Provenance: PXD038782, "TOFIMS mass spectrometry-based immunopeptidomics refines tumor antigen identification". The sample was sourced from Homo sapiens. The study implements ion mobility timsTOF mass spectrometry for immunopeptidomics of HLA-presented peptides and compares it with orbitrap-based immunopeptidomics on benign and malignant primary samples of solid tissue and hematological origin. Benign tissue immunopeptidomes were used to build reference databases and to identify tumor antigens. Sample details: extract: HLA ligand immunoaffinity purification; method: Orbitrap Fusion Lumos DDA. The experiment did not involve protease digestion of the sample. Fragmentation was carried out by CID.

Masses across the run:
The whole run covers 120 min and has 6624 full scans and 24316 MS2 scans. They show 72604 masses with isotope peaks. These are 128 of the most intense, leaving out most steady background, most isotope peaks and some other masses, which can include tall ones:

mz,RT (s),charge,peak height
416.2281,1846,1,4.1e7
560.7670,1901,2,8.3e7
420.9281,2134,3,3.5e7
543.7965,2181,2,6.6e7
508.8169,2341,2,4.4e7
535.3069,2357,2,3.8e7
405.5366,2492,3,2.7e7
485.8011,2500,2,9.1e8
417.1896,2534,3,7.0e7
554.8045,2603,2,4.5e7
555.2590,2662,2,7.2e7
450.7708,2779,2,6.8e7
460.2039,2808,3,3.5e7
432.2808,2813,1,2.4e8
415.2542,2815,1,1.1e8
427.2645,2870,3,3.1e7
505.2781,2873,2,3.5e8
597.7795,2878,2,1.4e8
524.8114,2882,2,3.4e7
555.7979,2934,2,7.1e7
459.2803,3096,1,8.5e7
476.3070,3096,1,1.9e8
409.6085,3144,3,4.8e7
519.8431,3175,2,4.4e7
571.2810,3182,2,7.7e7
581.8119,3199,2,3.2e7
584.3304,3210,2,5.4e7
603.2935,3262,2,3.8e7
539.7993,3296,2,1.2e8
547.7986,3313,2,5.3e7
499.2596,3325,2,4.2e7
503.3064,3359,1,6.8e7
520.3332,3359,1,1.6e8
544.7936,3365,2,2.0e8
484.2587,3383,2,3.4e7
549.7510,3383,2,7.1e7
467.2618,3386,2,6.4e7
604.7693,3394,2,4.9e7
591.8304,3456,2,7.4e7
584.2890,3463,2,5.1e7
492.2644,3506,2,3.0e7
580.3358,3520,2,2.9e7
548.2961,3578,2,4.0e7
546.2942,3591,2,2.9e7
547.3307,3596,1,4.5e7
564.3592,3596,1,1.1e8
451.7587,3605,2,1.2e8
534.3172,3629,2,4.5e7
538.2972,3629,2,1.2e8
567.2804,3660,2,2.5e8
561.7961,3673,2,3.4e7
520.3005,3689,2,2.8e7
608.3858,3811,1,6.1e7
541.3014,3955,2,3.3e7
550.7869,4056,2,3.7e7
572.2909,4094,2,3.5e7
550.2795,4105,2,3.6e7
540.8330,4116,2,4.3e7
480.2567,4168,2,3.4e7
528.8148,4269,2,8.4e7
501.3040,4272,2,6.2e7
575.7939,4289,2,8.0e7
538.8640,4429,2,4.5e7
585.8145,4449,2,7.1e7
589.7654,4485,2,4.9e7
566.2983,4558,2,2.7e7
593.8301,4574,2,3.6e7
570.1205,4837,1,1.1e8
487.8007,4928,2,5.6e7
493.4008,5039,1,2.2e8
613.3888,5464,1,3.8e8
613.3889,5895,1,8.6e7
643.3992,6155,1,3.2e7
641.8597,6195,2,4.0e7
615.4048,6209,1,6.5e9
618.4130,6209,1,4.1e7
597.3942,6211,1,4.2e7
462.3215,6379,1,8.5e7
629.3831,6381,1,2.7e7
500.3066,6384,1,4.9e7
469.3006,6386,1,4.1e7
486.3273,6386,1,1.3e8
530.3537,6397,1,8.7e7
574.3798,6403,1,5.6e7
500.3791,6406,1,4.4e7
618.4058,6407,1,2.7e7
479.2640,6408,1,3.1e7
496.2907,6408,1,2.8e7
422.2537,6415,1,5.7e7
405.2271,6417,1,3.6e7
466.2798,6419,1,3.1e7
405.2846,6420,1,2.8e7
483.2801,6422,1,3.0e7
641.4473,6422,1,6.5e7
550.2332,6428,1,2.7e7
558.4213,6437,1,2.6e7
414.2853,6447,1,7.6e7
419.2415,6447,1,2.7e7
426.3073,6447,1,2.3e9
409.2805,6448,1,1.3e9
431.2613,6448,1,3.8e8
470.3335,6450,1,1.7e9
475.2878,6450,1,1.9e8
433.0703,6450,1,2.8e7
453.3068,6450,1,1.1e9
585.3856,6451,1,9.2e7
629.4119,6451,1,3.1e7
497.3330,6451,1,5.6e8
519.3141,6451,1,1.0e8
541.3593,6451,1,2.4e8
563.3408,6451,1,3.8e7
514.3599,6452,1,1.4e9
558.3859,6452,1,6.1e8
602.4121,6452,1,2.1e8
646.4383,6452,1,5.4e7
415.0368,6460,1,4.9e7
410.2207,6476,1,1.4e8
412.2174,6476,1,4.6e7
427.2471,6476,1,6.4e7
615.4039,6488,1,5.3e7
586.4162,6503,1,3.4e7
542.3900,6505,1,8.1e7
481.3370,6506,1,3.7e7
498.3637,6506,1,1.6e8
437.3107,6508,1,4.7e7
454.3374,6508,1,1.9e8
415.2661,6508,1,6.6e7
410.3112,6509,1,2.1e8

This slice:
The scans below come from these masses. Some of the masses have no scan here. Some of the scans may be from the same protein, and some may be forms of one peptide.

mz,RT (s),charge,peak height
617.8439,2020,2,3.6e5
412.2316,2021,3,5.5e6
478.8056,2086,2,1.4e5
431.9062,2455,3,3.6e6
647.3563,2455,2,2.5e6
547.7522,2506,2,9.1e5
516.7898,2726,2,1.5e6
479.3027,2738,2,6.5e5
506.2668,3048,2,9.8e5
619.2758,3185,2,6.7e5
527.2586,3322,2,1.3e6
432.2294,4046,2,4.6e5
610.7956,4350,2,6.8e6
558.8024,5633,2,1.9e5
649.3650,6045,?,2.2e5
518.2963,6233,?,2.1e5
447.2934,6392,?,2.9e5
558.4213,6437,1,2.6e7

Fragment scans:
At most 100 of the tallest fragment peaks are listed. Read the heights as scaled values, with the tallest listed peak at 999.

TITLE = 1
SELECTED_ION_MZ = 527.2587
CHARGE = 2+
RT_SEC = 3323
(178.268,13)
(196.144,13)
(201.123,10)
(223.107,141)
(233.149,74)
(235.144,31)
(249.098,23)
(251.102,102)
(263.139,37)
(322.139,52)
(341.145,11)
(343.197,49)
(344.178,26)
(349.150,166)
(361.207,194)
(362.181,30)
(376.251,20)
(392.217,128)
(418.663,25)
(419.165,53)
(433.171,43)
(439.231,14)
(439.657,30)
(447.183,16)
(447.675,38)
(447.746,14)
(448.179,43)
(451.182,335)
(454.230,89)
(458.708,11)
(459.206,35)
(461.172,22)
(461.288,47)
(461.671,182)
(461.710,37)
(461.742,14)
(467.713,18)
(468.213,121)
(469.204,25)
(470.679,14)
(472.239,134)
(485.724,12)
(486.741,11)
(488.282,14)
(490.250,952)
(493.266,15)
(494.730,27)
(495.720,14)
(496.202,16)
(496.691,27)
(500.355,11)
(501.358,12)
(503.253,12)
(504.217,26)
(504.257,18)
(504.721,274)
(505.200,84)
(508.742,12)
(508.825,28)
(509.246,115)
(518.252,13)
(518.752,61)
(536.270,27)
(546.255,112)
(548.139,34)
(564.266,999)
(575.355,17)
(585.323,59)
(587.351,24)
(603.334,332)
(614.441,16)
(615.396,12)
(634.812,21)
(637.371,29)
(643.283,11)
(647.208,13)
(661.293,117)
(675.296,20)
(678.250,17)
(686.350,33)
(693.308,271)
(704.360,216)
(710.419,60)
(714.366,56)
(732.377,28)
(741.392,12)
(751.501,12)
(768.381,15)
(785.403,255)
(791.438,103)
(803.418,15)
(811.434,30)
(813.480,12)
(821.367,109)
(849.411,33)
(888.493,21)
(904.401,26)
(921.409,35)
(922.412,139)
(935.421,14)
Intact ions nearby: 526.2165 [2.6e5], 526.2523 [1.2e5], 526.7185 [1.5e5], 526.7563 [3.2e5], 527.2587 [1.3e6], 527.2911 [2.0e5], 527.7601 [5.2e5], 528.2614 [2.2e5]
Rank 1: SYAEIEQTI [99%]
From: Ankyrin-2 (ANK2, Q01484)
Fragment assignments: a2 (223.107); y2 (233.149); b2 (251.102); b3 (322.139); y3-H2O (343.197); y3-NH3 (344.178); y3 (361.207); b4-H2O (433.171); b4 (451.182); y4-H2O (472.239); y4 (490.250); precursor-H2O(2+) (518.252); a5 (536.270); b5-H2O (546.255); b5 (564.266); y5-H2O (585.323); y5 (603.334); b6-H2O (675.296); b6 (693.308); y6-H2O (714.366); y6 (732.377); y7-H2O (785.403); y7 (803.418); b7 (821.367); b8-H2O (904.401); b8 (922.412)

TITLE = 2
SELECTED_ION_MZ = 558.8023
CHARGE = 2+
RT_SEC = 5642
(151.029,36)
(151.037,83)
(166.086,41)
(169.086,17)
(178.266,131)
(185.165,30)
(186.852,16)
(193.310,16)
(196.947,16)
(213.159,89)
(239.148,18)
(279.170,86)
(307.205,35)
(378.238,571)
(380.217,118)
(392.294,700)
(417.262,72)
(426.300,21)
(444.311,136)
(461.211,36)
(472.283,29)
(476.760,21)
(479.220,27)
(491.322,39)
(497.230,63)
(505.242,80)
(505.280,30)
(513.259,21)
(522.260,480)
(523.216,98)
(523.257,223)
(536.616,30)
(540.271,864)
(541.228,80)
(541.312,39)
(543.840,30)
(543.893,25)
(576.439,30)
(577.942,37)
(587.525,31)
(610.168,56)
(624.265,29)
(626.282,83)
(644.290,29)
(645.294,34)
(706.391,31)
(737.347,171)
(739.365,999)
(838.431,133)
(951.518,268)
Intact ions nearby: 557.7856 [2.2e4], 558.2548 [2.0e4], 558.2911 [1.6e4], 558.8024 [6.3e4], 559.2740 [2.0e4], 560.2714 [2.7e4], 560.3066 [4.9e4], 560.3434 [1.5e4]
Rank 1: IYDYAIVLF [98%]
From: Protein sel-1 homolog 3 (SEL1L3, Q68CR1)
Fragment assignments: y1 (166.086); y2 (279.170); y3 (378.238); y4 (491.322); b5 (626.282); b6 (739.365); b7 (838.431); b8 (951.518)

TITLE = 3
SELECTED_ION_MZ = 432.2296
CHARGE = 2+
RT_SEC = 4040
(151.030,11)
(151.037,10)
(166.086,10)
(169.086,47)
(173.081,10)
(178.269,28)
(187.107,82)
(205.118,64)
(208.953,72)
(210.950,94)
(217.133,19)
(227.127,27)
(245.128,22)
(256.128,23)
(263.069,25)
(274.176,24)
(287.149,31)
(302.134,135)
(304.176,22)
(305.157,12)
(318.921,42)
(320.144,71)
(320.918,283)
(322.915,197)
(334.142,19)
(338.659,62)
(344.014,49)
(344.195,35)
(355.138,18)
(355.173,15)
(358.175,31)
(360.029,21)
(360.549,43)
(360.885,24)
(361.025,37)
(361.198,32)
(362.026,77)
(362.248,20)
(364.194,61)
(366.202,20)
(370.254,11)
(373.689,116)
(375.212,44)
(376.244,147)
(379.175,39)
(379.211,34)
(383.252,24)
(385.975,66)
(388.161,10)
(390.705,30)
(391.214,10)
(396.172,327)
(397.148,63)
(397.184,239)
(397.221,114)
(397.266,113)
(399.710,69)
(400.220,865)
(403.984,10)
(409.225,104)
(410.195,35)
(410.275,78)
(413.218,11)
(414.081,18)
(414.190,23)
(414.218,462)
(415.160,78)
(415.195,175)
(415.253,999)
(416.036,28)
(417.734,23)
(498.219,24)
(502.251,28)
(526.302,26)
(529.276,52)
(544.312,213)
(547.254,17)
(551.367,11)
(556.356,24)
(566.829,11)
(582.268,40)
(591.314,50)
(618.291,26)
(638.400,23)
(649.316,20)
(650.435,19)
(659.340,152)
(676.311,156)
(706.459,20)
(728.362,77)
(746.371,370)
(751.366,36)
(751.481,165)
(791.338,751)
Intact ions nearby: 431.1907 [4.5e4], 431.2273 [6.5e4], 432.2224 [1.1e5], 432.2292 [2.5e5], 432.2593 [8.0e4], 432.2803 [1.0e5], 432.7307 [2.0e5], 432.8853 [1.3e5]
Rank 1: VPFSLDSV [90%]
From: Renin receptor (ATP6AP2, O75787)
Fragment assignments: y2-H2O (187.107); y2 (205.118); y3-H2O (302.134); y3 (320.144); b3 (344.195); b4-H2O (413.218); y5-H2O (502.251); b5-H2O (526.302); b5 (544.312); y6-H2O (649.316); b6 (659.340); b7-H2O (728.362); b7 (746.371)

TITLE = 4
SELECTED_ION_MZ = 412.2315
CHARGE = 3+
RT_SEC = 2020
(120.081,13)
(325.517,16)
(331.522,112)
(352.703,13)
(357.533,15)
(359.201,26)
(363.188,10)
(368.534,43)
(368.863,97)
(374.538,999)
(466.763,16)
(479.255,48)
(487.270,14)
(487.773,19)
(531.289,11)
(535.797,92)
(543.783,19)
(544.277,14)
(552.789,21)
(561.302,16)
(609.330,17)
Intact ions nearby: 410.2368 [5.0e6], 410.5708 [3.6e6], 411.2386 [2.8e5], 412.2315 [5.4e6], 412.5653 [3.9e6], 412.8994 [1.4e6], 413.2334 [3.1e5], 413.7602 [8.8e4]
Rank 1: FPRFRNREL [90%]
From: Protein sel-1 homolog 3 (SEL1L3, Q68CR1)
Fragment assignments: imm F (120.081); b5(2+) (352.703); b7-NH3(2+) (479.255); y7-NH3(2+) (487.270); b7(2+) (487.773); y4 (531.289); y8-NH3(2+) (535.797); b8-NH3(2+) (543.783)

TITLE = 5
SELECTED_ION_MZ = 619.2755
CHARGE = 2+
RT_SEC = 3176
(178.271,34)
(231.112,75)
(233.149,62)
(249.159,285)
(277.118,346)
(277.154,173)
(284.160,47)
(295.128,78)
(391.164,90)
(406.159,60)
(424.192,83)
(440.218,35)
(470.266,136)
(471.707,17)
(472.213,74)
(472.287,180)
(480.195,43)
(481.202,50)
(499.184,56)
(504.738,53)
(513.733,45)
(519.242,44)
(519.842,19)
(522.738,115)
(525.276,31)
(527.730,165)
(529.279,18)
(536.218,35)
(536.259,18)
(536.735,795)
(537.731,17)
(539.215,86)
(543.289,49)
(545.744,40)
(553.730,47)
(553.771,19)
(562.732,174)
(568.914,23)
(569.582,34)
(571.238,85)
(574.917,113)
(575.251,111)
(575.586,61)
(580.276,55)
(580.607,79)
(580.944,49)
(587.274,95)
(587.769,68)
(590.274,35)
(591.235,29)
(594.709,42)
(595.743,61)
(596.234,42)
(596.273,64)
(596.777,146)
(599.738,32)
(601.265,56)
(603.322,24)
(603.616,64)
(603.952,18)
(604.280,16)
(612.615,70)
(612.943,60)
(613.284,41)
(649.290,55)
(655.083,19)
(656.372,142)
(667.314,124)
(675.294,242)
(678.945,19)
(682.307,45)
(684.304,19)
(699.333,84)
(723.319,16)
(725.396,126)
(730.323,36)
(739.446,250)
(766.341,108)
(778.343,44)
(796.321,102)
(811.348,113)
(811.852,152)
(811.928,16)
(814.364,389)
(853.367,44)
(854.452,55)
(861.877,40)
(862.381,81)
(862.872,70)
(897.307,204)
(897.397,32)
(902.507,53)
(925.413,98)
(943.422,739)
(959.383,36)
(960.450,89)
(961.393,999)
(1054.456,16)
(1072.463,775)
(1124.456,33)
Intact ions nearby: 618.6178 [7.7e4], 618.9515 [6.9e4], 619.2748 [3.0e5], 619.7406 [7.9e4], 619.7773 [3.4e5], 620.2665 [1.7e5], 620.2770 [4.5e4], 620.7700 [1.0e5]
Rank 1: LYM(+15.99)DKFEEF [99%]
From: Gamma-taxilin (TXLNG, Q9NUQ3)
Fragment assignments: a2 (249.159); y2-H2O (277.118); b2 (277.154); y2 (295.128); int M(+15.99)DK (391.164); y3-H2O (406.159); b3 (424.192); b7(2+) (472.213); y7(2+) (481.202); b8-H2O(2+) (527.730); b8(2+) (536.735); b4 (539.215); y8-H2O(2+) (553.730); y8(2+) (562.732); y4 (571.238); precursor-CH4SO(2+) (587.274); b5 (667.314); y5-NH3 (682.307); y5 (699.333); y6 (814.364); y7-CH4SO (897.397); b7-H2O (925.413); b7 (943.422); y7 (961.393); b8-H2O (1054.456); b8 (1072.463); y8 (1124.456)

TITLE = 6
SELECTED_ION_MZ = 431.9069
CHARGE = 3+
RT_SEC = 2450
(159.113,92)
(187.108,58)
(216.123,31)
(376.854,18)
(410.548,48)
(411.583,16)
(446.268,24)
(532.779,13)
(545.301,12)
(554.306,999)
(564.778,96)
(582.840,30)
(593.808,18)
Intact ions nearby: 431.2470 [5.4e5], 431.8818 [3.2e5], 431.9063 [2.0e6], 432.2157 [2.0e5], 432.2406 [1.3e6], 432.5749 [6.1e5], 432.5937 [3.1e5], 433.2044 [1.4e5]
Rank 1: SVSEIGGKIFEK [60%]
From: Protein sel-1 homolog 3 (SEL1L3, Q68CR1), if the peptide is right
Fragment assignments: a2 (159.113); b2 (187.108); y8(2+) (446.268); y10-H2O(2+) (545.301); y10(2+) (554.306)

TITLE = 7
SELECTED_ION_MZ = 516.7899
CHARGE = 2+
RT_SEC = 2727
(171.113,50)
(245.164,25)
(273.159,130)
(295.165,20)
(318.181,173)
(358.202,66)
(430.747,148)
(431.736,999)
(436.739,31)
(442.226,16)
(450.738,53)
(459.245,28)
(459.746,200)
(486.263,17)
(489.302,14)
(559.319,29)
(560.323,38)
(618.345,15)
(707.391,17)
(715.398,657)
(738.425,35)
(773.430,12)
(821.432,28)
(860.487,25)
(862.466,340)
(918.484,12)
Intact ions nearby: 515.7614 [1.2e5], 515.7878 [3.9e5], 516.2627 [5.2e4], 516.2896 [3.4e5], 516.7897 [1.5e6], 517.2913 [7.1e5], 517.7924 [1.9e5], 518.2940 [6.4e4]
Rank 1: AVFPEGALTK [90%]
From: Ankyrin-2 (ANK2, Q01484)
Fragment assignments: b2 (171.113); b3 (318.181); y7(2+) (358.202); y8(2+) (431.736); y5 (489.302); y6 (618.345); y7 (715.398); y8 (862.466)

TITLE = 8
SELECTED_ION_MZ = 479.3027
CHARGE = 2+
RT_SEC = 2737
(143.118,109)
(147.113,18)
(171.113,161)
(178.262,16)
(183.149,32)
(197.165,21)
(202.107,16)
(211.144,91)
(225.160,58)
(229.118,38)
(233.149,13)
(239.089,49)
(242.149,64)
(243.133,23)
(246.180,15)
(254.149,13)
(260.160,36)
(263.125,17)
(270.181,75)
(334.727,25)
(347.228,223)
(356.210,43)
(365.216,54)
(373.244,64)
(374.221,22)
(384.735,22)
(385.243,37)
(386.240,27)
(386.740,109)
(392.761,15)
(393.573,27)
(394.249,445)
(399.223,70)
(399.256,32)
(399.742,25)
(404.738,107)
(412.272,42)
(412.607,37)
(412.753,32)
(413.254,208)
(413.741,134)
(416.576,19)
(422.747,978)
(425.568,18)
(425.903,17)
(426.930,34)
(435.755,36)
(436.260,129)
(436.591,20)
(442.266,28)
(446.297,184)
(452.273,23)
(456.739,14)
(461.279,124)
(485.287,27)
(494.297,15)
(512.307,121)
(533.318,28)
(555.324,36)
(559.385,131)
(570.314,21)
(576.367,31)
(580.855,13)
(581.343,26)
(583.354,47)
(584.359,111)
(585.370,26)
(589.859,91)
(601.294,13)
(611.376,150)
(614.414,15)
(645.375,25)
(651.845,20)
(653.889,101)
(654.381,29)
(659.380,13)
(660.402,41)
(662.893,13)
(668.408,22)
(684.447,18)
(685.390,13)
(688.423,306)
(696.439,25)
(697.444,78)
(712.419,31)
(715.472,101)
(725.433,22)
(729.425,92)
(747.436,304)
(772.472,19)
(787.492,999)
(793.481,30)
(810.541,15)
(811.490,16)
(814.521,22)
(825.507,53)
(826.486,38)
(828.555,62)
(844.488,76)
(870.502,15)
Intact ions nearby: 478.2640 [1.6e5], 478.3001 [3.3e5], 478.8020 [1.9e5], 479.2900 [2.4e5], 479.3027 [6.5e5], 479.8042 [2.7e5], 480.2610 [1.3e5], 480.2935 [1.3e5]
Rank 1: AVVELVTVK [99%]
From: Renin receptor (ATP6AP2, O75787)
Fragment assignments: a2 (143.118); y1 (147.113); b2 (171.113); int VE (229.118); int EL (243.133); y2 (246.180); b3 (270.181); y3 (347.228); y7-H2O(2+) (385.243); y7(2+) (394.249); b4 (399.223); y4 (446.297); b5-H2O (494.297); b5 (512.307); y5 (559.385); b6 (611.376); y6 (688.423); b7 (712.419); y7 (787.492); b8-H2O (793.481); b8 (811.490)
Further peaks fit a co-eluting peptide: LPSTRLGTL (2+, m/z 479.29): b2 (211.144); y2 (233.149); b5 (555.324); y6 (660.402); b6 (668.408); b7 (725.433); y7 (747.436); y8 (844.488)

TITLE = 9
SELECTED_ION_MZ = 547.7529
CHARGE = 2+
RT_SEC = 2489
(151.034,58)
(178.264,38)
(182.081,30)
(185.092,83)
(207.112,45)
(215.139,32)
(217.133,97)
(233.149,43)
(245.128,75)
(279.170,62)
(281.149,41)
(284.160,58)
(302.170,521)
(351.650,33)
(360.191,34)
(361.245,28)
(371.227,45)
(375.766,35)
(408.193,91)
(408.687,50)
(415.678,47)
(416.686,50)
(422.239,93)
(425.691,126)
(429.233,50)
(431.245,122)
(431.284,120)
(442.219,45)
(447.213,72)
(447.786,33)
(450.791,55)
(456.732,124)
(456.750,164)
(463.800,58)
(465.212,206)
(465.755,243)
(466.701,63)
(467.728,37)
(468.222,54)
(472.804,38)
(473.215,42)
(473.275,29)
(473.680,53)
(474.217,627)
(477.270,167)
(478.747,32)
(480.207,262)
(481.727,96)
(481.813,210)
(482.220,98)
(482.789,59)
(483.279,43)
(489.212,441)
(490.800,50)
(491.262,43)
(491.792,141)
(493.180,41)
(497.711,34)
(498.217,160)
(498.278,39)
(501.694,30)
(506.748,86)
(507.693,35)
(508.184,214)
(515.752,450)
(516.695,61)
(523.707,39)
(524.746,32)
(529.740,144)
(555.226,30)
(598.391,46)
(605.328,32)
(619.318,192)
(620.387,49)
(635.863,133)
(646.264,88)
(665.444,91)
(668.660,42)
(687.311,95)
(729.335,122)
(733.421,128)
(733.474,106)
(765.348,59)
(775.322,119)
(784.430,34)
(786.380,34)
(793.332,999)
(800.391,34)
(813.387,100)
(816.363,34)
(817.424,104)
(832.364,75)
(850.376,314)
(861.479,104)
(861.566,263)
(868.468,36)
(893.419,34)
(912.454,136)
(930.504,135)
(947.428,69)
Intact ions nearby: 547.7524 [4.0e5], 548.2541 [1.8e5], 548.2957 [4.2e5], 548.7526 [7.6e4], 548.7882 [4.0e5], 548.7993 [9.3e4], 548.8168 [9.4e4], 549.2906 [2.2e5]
Rank 1: FPYM(+15.99)THPSV [99%]
From: Ataxin-2 (ATXN2, Q99700)
Fragment assignments: a2 (217.133); b2 (245.128); y3-H2O (284.160); y3 (302.170); b3 (408.193); y7-H2O(2+) (416.686); y7(2+) (425.691); y8-CH4SO(2+) (442.219); y8-H2O(2+) (465.212); y8(2+) (474.217); b8-H2O(2+) (480.207); b8(2+) (489.212); precursor-CH4SO(2+) (515.752); b4 (555.226); int PYM(+15.99)TH (646.264); y6 (687.311); b6-CH4SO (729.335); b6-H2O (775.322); y7-CH4SO (786.380); b6 (793.332); y7-H2O (832.364); y7 (850.376); y8 (947.428)
Further peaks fit a co-eluting peptide: AYQKQPTIF (2+, m/z 548.30): y2 (279.170); y4 (477.270); b4 (491.262); y5 (605.328); b5 (619.318); y6 (733.421); b7 (817.424); y7 (861.479); b8 (930.504)

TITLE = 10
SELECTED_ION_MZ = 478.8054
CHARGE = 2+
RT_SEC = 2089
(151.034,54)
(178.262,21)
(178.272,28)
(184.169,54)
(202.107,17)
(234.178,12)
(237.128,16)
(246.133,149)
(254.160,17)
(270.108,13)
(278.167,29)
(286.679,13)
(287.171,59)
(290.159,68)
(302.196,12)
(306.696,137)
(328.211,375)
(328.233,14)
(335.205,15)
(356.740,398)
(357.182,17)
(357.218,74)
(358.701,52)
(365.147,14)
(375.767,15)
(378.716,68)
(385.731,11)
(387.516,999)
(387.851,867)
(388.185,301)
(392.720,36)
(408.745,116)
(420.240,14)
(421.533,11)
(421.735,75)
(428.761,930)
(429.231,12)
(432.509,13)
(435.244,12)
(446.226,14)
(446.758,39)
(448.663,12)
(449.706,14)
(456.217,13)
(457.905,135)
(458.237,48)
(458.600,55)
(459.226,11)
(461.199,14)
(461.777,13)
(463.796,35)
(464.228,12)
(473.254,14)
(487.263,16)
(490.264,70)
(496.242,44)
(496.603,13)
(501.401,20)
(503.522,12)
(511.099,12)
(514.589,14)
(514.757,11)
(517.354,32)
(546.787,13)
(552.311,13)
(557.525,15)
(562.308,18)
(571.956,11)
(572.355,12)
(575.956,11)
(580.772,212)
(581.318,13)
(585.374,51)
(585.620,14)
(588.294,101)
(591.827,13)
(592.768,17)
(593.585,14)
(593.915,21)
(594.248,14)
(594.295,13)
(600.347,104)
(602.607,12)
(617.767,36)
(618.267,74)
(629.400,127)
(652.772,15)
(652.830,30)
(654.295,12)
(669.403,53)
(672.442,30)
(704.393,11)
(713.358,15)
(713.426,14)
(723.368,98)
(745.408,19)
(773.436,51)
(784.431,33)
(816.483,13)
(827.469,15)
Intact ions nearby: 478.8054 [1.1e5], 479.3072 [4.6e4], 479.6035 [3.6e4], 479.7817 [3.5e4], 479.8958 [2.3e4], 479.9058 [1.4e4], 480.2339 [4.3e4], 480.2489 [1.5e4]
Rank 1: no confident match

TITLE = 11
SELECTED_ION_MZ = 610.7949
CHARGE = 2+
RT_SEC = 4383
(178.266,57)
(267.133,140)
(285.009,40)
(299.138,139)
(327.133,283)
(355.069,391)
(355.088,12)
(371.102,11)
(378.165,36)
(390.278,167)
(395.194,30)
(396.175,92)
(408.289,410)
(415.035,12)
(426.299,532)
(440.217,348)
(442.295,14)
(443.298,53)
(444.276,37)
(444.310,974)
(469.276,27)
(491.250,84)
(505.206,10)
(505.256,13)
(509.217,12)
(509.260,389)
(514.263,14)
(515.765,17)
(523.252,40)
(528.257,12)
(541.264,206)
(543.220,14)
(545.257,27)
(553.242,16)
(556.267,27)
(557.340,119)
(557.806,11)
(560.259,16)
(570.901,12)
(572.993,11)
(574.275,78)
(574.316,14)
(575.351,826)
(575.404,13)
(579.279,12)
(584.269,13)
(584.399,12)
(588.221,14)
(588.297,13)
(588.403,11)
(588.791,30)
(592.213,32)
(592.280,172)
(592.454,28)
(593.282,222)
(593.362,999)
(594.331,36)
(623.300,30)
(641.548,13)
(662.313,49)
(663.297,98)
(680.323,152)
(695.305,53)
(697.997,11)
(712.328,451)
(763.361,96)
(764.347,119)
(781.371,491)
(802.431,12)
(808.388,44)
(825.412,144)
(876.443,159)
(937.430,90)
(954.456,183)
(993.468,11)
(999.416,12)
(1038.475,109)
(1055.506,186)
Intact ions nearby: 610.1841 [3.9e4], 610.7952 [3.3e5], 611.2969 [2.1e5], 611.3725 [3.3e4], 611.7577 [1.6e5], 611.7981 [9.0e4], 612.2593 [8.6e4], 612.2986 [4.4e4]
Rank 1: YYITGNLETF [99%]
From: Protein sel-1 homolog 3 (SEL1L3, Q68CR1)
Fragment assignments: y2 (267.133); a2 (299.138); b2 (327.133); y3-H2O (378.165); y3 (396.175); b3 (440.217); y4-H2O (491.250); y4 (509.260); b4-H2O (523.252); b4 (541.264); y5 (623.300); y6-H2O (662.313); y6-NH3 (663.297); y6 (680.323); b6-NH3 (695.305); b6 (712.328); y7-H2O (763.361); y7-NH3 (764.347); y7 (781.371); b7-NH3 (808.388); b7 (825.412); y8-H2O (876.443); b8-NH3 (937.430); b8 (954.456); b9-NH3 (1038.475); b9 (1055.506)

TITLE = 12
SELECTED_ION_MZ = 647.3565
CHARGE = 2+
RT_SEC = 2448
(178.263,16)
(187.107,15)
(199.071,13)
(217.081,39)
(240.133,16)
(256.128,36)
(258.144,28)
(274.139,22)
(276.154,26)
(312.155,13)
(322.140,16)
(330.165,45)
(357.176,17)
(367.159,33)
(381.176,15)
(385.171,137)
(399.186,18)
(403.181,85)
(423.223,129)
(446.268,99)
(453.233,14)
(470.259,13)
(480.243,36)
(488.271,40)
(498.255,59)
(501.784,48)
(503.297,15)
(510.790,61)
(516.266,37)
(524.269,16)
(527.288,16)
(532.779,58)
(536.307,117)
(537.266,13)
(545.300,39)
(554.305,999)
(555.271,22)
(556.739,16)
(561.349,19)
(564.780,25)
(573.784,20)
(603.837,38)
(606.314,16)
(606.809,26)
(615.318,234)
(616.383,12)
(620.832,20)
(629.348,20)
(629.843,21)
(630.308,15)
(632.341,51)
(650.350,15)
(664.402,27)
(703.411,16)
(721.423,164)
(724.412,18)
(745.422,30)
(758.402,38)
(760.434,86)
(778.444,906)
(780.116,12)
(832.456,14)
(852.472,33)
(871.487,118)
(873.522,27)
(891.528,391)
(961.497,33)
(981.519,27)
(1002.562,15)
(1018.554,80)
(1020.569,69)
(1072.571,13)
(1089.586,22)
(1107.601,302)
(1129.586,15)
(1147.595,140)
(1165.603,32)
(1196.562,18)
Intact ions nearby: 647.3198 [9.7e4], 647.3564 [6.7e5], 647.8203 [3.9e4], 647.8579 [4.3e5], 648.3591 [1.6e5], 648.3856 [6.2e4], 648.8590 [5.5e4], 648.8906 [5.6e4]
Rank 1: SVSEIGGKIFEK [99%]
From: Protein sel-1 homolog 3 (SEL1L3, Q68CR1)
Fragment assignments: b2 (187.107); int SE-H2O (199.071); int SE (217.081); b3-H2O (256.128); y2-H2O (258.144); b3 (274.139); y2 (276.154); int SEI-H2O (312.155); int SEI (330.165); int EIGG (357.176); b4-H2O (385.171); b4 (403.181); y3 (423.223); y8(2+) (446.268); a5 (488.271); b5-H2O (498.255); y9-H2O(2+) (501.784); y9(2+) (510.790); b5 (516.266); y4 (536.307); y10-H2O(2+) (545.300); y10(2+) (554.305); b6-H2O (555.271); y11(2+) (603.837); b7 (630.308); y5 (664.402); y6-H2O (703.411); y6 (721.423); b8 (758.402); y7-H2O (760.434); y7 (778.444); b9 (871.487); y8-H2O (873.522); y8 (891.528); y9-H2O (1002.562); b10 (1018.554); y9 (1020.569); y10-H2O (1089.586); y10 (1107.601); b11-H2O (1129.586); b11 (1147.595)
Further peaks fit a co-eluting peptide: RYKLYQEM(+15.99)F (2+, m/z 647.32): b4 (561.349); b5 (724.412); b6 (852.472); b7 (981.519)

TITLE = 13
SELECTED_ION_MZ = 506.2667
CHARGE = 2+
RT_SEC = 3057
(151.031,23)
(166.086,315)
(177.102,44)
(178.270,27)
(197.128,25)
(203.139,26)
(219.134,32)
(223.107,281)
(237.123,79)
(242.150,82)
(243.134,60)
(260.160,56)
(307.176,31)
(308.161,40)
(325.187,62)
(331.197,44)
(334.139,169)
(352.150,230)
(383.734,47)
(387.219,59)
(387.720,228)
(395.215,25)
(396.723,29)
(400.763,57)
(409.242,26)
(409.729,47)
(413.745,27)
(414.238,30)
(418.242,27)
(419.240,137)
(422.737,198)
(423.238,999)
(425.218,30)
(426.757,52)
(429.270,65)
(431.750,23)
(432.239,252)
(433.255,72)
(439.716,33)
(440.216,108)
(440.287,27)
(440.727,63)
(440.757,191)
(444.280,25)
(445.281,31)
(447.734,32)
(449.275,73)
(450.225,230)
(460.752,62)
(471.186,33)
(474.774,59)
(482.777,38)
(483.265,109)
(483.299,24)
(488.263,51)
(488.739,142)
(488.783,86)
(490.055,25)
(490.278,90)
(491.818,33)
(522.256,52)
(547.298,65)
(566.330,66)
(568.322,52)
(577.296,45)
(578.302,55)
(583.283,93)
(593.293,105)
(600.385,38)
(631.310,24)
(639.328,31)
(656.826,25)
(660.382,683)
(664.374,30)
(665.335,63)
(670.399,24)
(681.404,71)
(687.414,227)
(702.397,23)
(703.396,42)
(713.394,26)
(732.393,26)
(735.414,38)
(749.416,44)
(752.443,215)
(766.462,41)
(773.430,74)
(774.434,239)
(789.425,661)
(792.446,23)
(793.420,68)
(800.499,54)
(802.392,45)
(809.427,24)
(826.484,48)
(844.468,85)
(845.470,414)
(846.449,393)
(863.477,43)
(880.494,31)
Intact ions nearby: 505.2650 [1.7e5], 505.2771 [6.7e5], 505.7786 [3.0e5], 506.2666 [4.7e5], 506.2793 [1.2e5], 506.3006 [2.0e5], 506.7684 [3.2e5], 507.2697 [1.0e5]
Rank 1: RYVAGIEGF [99%]
From: Protein sel-1 homolog 3 (SEL1L3, Q68CR1)
Fragment assignments: y1 (166.086); y2 (223.107); int AGI (242.150); y3-H2O (334.139); y3 (352.150); b7(2+) (395.215); b3 (419.240); b4 (490.278); y5 (522.256); b5 (547.298); y6 (593.293); b6 (660.382); b7 (789.425); b8 (846.449)
Further peaks fit a co-eluting peptide: RYIPTAAAF (2+, m/z 505.28): y2 (237.123); y3 (308.161); b3 (433.255); y6 (577.296); b6 (702.397); b7 (773.430); b8 (844.468)

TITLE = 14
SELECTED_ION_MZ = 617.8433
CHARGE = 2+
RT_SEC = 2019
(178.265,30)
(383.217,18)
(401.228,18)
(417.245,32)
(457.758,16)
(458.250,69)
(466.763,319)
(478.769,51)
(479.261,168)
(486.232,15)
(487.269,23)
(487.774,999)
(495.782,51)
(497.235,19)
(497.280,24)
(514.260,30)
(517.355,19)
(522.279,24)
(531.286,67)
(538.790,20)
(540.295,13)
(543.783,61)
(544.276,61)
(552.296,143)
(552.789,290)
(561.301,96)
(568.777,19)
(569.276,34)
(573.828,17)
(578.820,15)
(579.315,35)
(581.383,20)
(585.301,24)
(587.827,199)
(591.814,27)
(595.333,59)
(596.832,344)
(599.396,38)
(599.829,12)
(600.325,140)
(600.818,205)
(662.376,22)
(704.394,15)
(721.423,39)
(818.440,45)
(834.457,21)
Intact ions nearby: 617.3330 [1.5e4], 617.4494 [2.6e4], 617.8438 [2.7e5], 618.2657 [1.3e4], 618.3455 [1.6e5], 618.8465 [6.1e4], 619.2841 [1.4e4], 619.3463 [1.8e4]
Rank 1: FPRFRNREL [99%]
From: Protein sel-1 homolog 3 (SEL1L3, Q68CR1)
Fragment assignments: b3-H2O (383.217); b3 (401.228); y3 (417.245); b7-H2O(2+) (478.769); b7-NH3(2+) (479.261); y7-NH3(2+) (487.269); b7(2+) (487.774); y7(2+) (495.782); y4-NH3 (514.260); y4 (531.286); b8-NH3(2+) (543.783); b8(2+) (552.296); b5 (704.394); b6 (818.440); y6 (834.457)

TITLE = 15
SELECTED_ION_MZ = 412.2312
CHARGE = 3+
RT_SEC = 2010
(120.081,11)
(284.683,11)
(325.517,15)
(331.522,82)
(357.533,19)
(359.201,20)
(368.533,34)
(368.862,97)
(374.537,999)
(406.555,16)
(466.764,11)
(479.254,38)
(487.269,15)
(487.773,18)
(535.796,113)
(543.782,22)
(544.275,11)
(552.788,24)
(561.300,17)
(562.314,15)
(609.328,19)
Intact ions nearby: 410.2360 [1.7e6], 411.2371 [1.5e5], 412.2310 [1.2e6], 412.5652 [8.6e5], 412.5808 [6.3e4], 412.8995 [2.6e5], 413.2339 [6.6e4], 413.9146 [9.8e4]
Rank 1: FPRFRNREL [60%]
From: Protein sel-1 homolog 3 (SEL1L3, Q68CR1), if the peptide is right
Fragment assignments: imm F (120.081); precursor-NH3(3+) (406.555); b7-NH3(2+) (479.254); y7-NH3(2+) (487.269); b7(2+) (487.773); y8-NH3(2+) (535.796); b8-NH3(2+) (543.782)

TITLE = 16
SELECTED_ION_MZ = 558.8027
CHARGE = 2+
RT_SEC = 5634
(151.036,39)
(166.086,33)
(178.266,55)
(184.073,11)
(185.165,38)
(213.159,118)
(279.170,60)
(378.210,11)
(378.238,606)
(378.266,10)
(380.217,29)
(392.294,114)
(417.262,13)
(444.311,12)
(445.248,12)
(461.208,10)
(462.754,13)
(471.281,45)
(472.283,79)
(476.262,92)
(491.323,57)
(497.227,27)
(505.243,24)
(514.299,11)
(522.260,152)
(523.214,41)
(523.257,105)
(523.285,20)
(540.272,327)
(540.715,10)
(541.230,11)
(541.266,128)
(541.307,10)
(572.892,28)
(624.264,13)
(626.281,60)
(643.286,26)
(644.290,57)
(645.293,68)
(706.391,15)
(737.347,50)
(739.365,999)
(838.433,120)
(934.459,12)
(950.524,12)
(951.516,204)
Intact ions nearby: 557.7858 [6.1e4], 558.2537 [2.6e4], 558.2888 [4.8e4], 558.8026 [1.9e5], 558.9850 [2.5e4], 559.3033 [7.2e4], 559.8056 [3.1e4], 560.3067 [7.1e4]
The same precursor as scan 2 and at about the same time. The peaks in common include that scan's b5, b6, b7, b8, y1, y2, y3 and y4.
Rank 1: IYDYAIVLF [98%]
From: Protein sel-1 homolog 3 (SEL1L3, Q68CR1)
Fragment assignments: y1 (166.086); int IV-CO (185.165); int IV (213.159); y2 (279.170); y3 (378.238); y4 (491.323); b5 (626.281); b6 (739.365); b7 (838.433); b8 (951.516)

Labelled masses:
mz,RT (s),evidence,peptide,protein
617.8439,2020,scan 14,FPRFRNREL,SEL1L3
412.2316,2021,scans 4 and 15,FPRFRNREL,SEL1L3
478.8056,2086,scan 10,no label,-
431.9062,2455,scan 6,SVSEIGGKIFEK (uncertain),"SEL1L3, if the peptide is right"
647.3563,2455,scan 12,SVSEIGGKIFEK,SEL1L3
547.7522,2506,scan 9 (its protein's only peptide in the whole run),FPYM(+15.99)THPSV,ATXN2 (rests on one peptide)
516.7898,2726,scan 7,AVFPEGALTK,ANK2
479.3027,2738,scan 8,AVVELVTVK,ATP6AP2
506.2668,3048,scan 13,RYVAGIEGF,SEL1L3
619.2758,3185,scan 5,LYM(+15.99)DKFEEF,TXLNG
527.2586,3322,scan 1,SYAEIEQTI,ANK2
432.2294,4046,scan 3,VPFSLDSV,ATP6AP2
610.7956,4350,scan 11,YYITGNLETF,SEL1L3
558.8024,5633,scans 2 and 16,IYDYAIVLF,SEL1L3
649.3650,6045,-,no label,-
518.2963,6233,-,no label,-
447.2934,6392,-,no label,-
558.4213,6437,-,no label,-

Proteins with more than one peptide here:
- Scans 1 and 7: 2 peptides of Ankyrin-2 (ANK2, Q01484). These scans cover residues 1181-1190 and 3663-3671 of its 3957 residues.
- Scans 2, 4, 11, 12, 13, 14 and 16: 5 peptides of Protein sel-1 homolog 3 (SEL1L3, Q68CR1). These scans cover residues 267-275, 406-414, 529-540, 730-738 and 844-853 of its 1132 residues. Scans 6 and 15 may belong here too.
- Scans 3 and 8: 2 peptides of Renin receptor (ATP6AP2, O75787). These scans cover residues 102-109 and 259-267 of its 350 residues.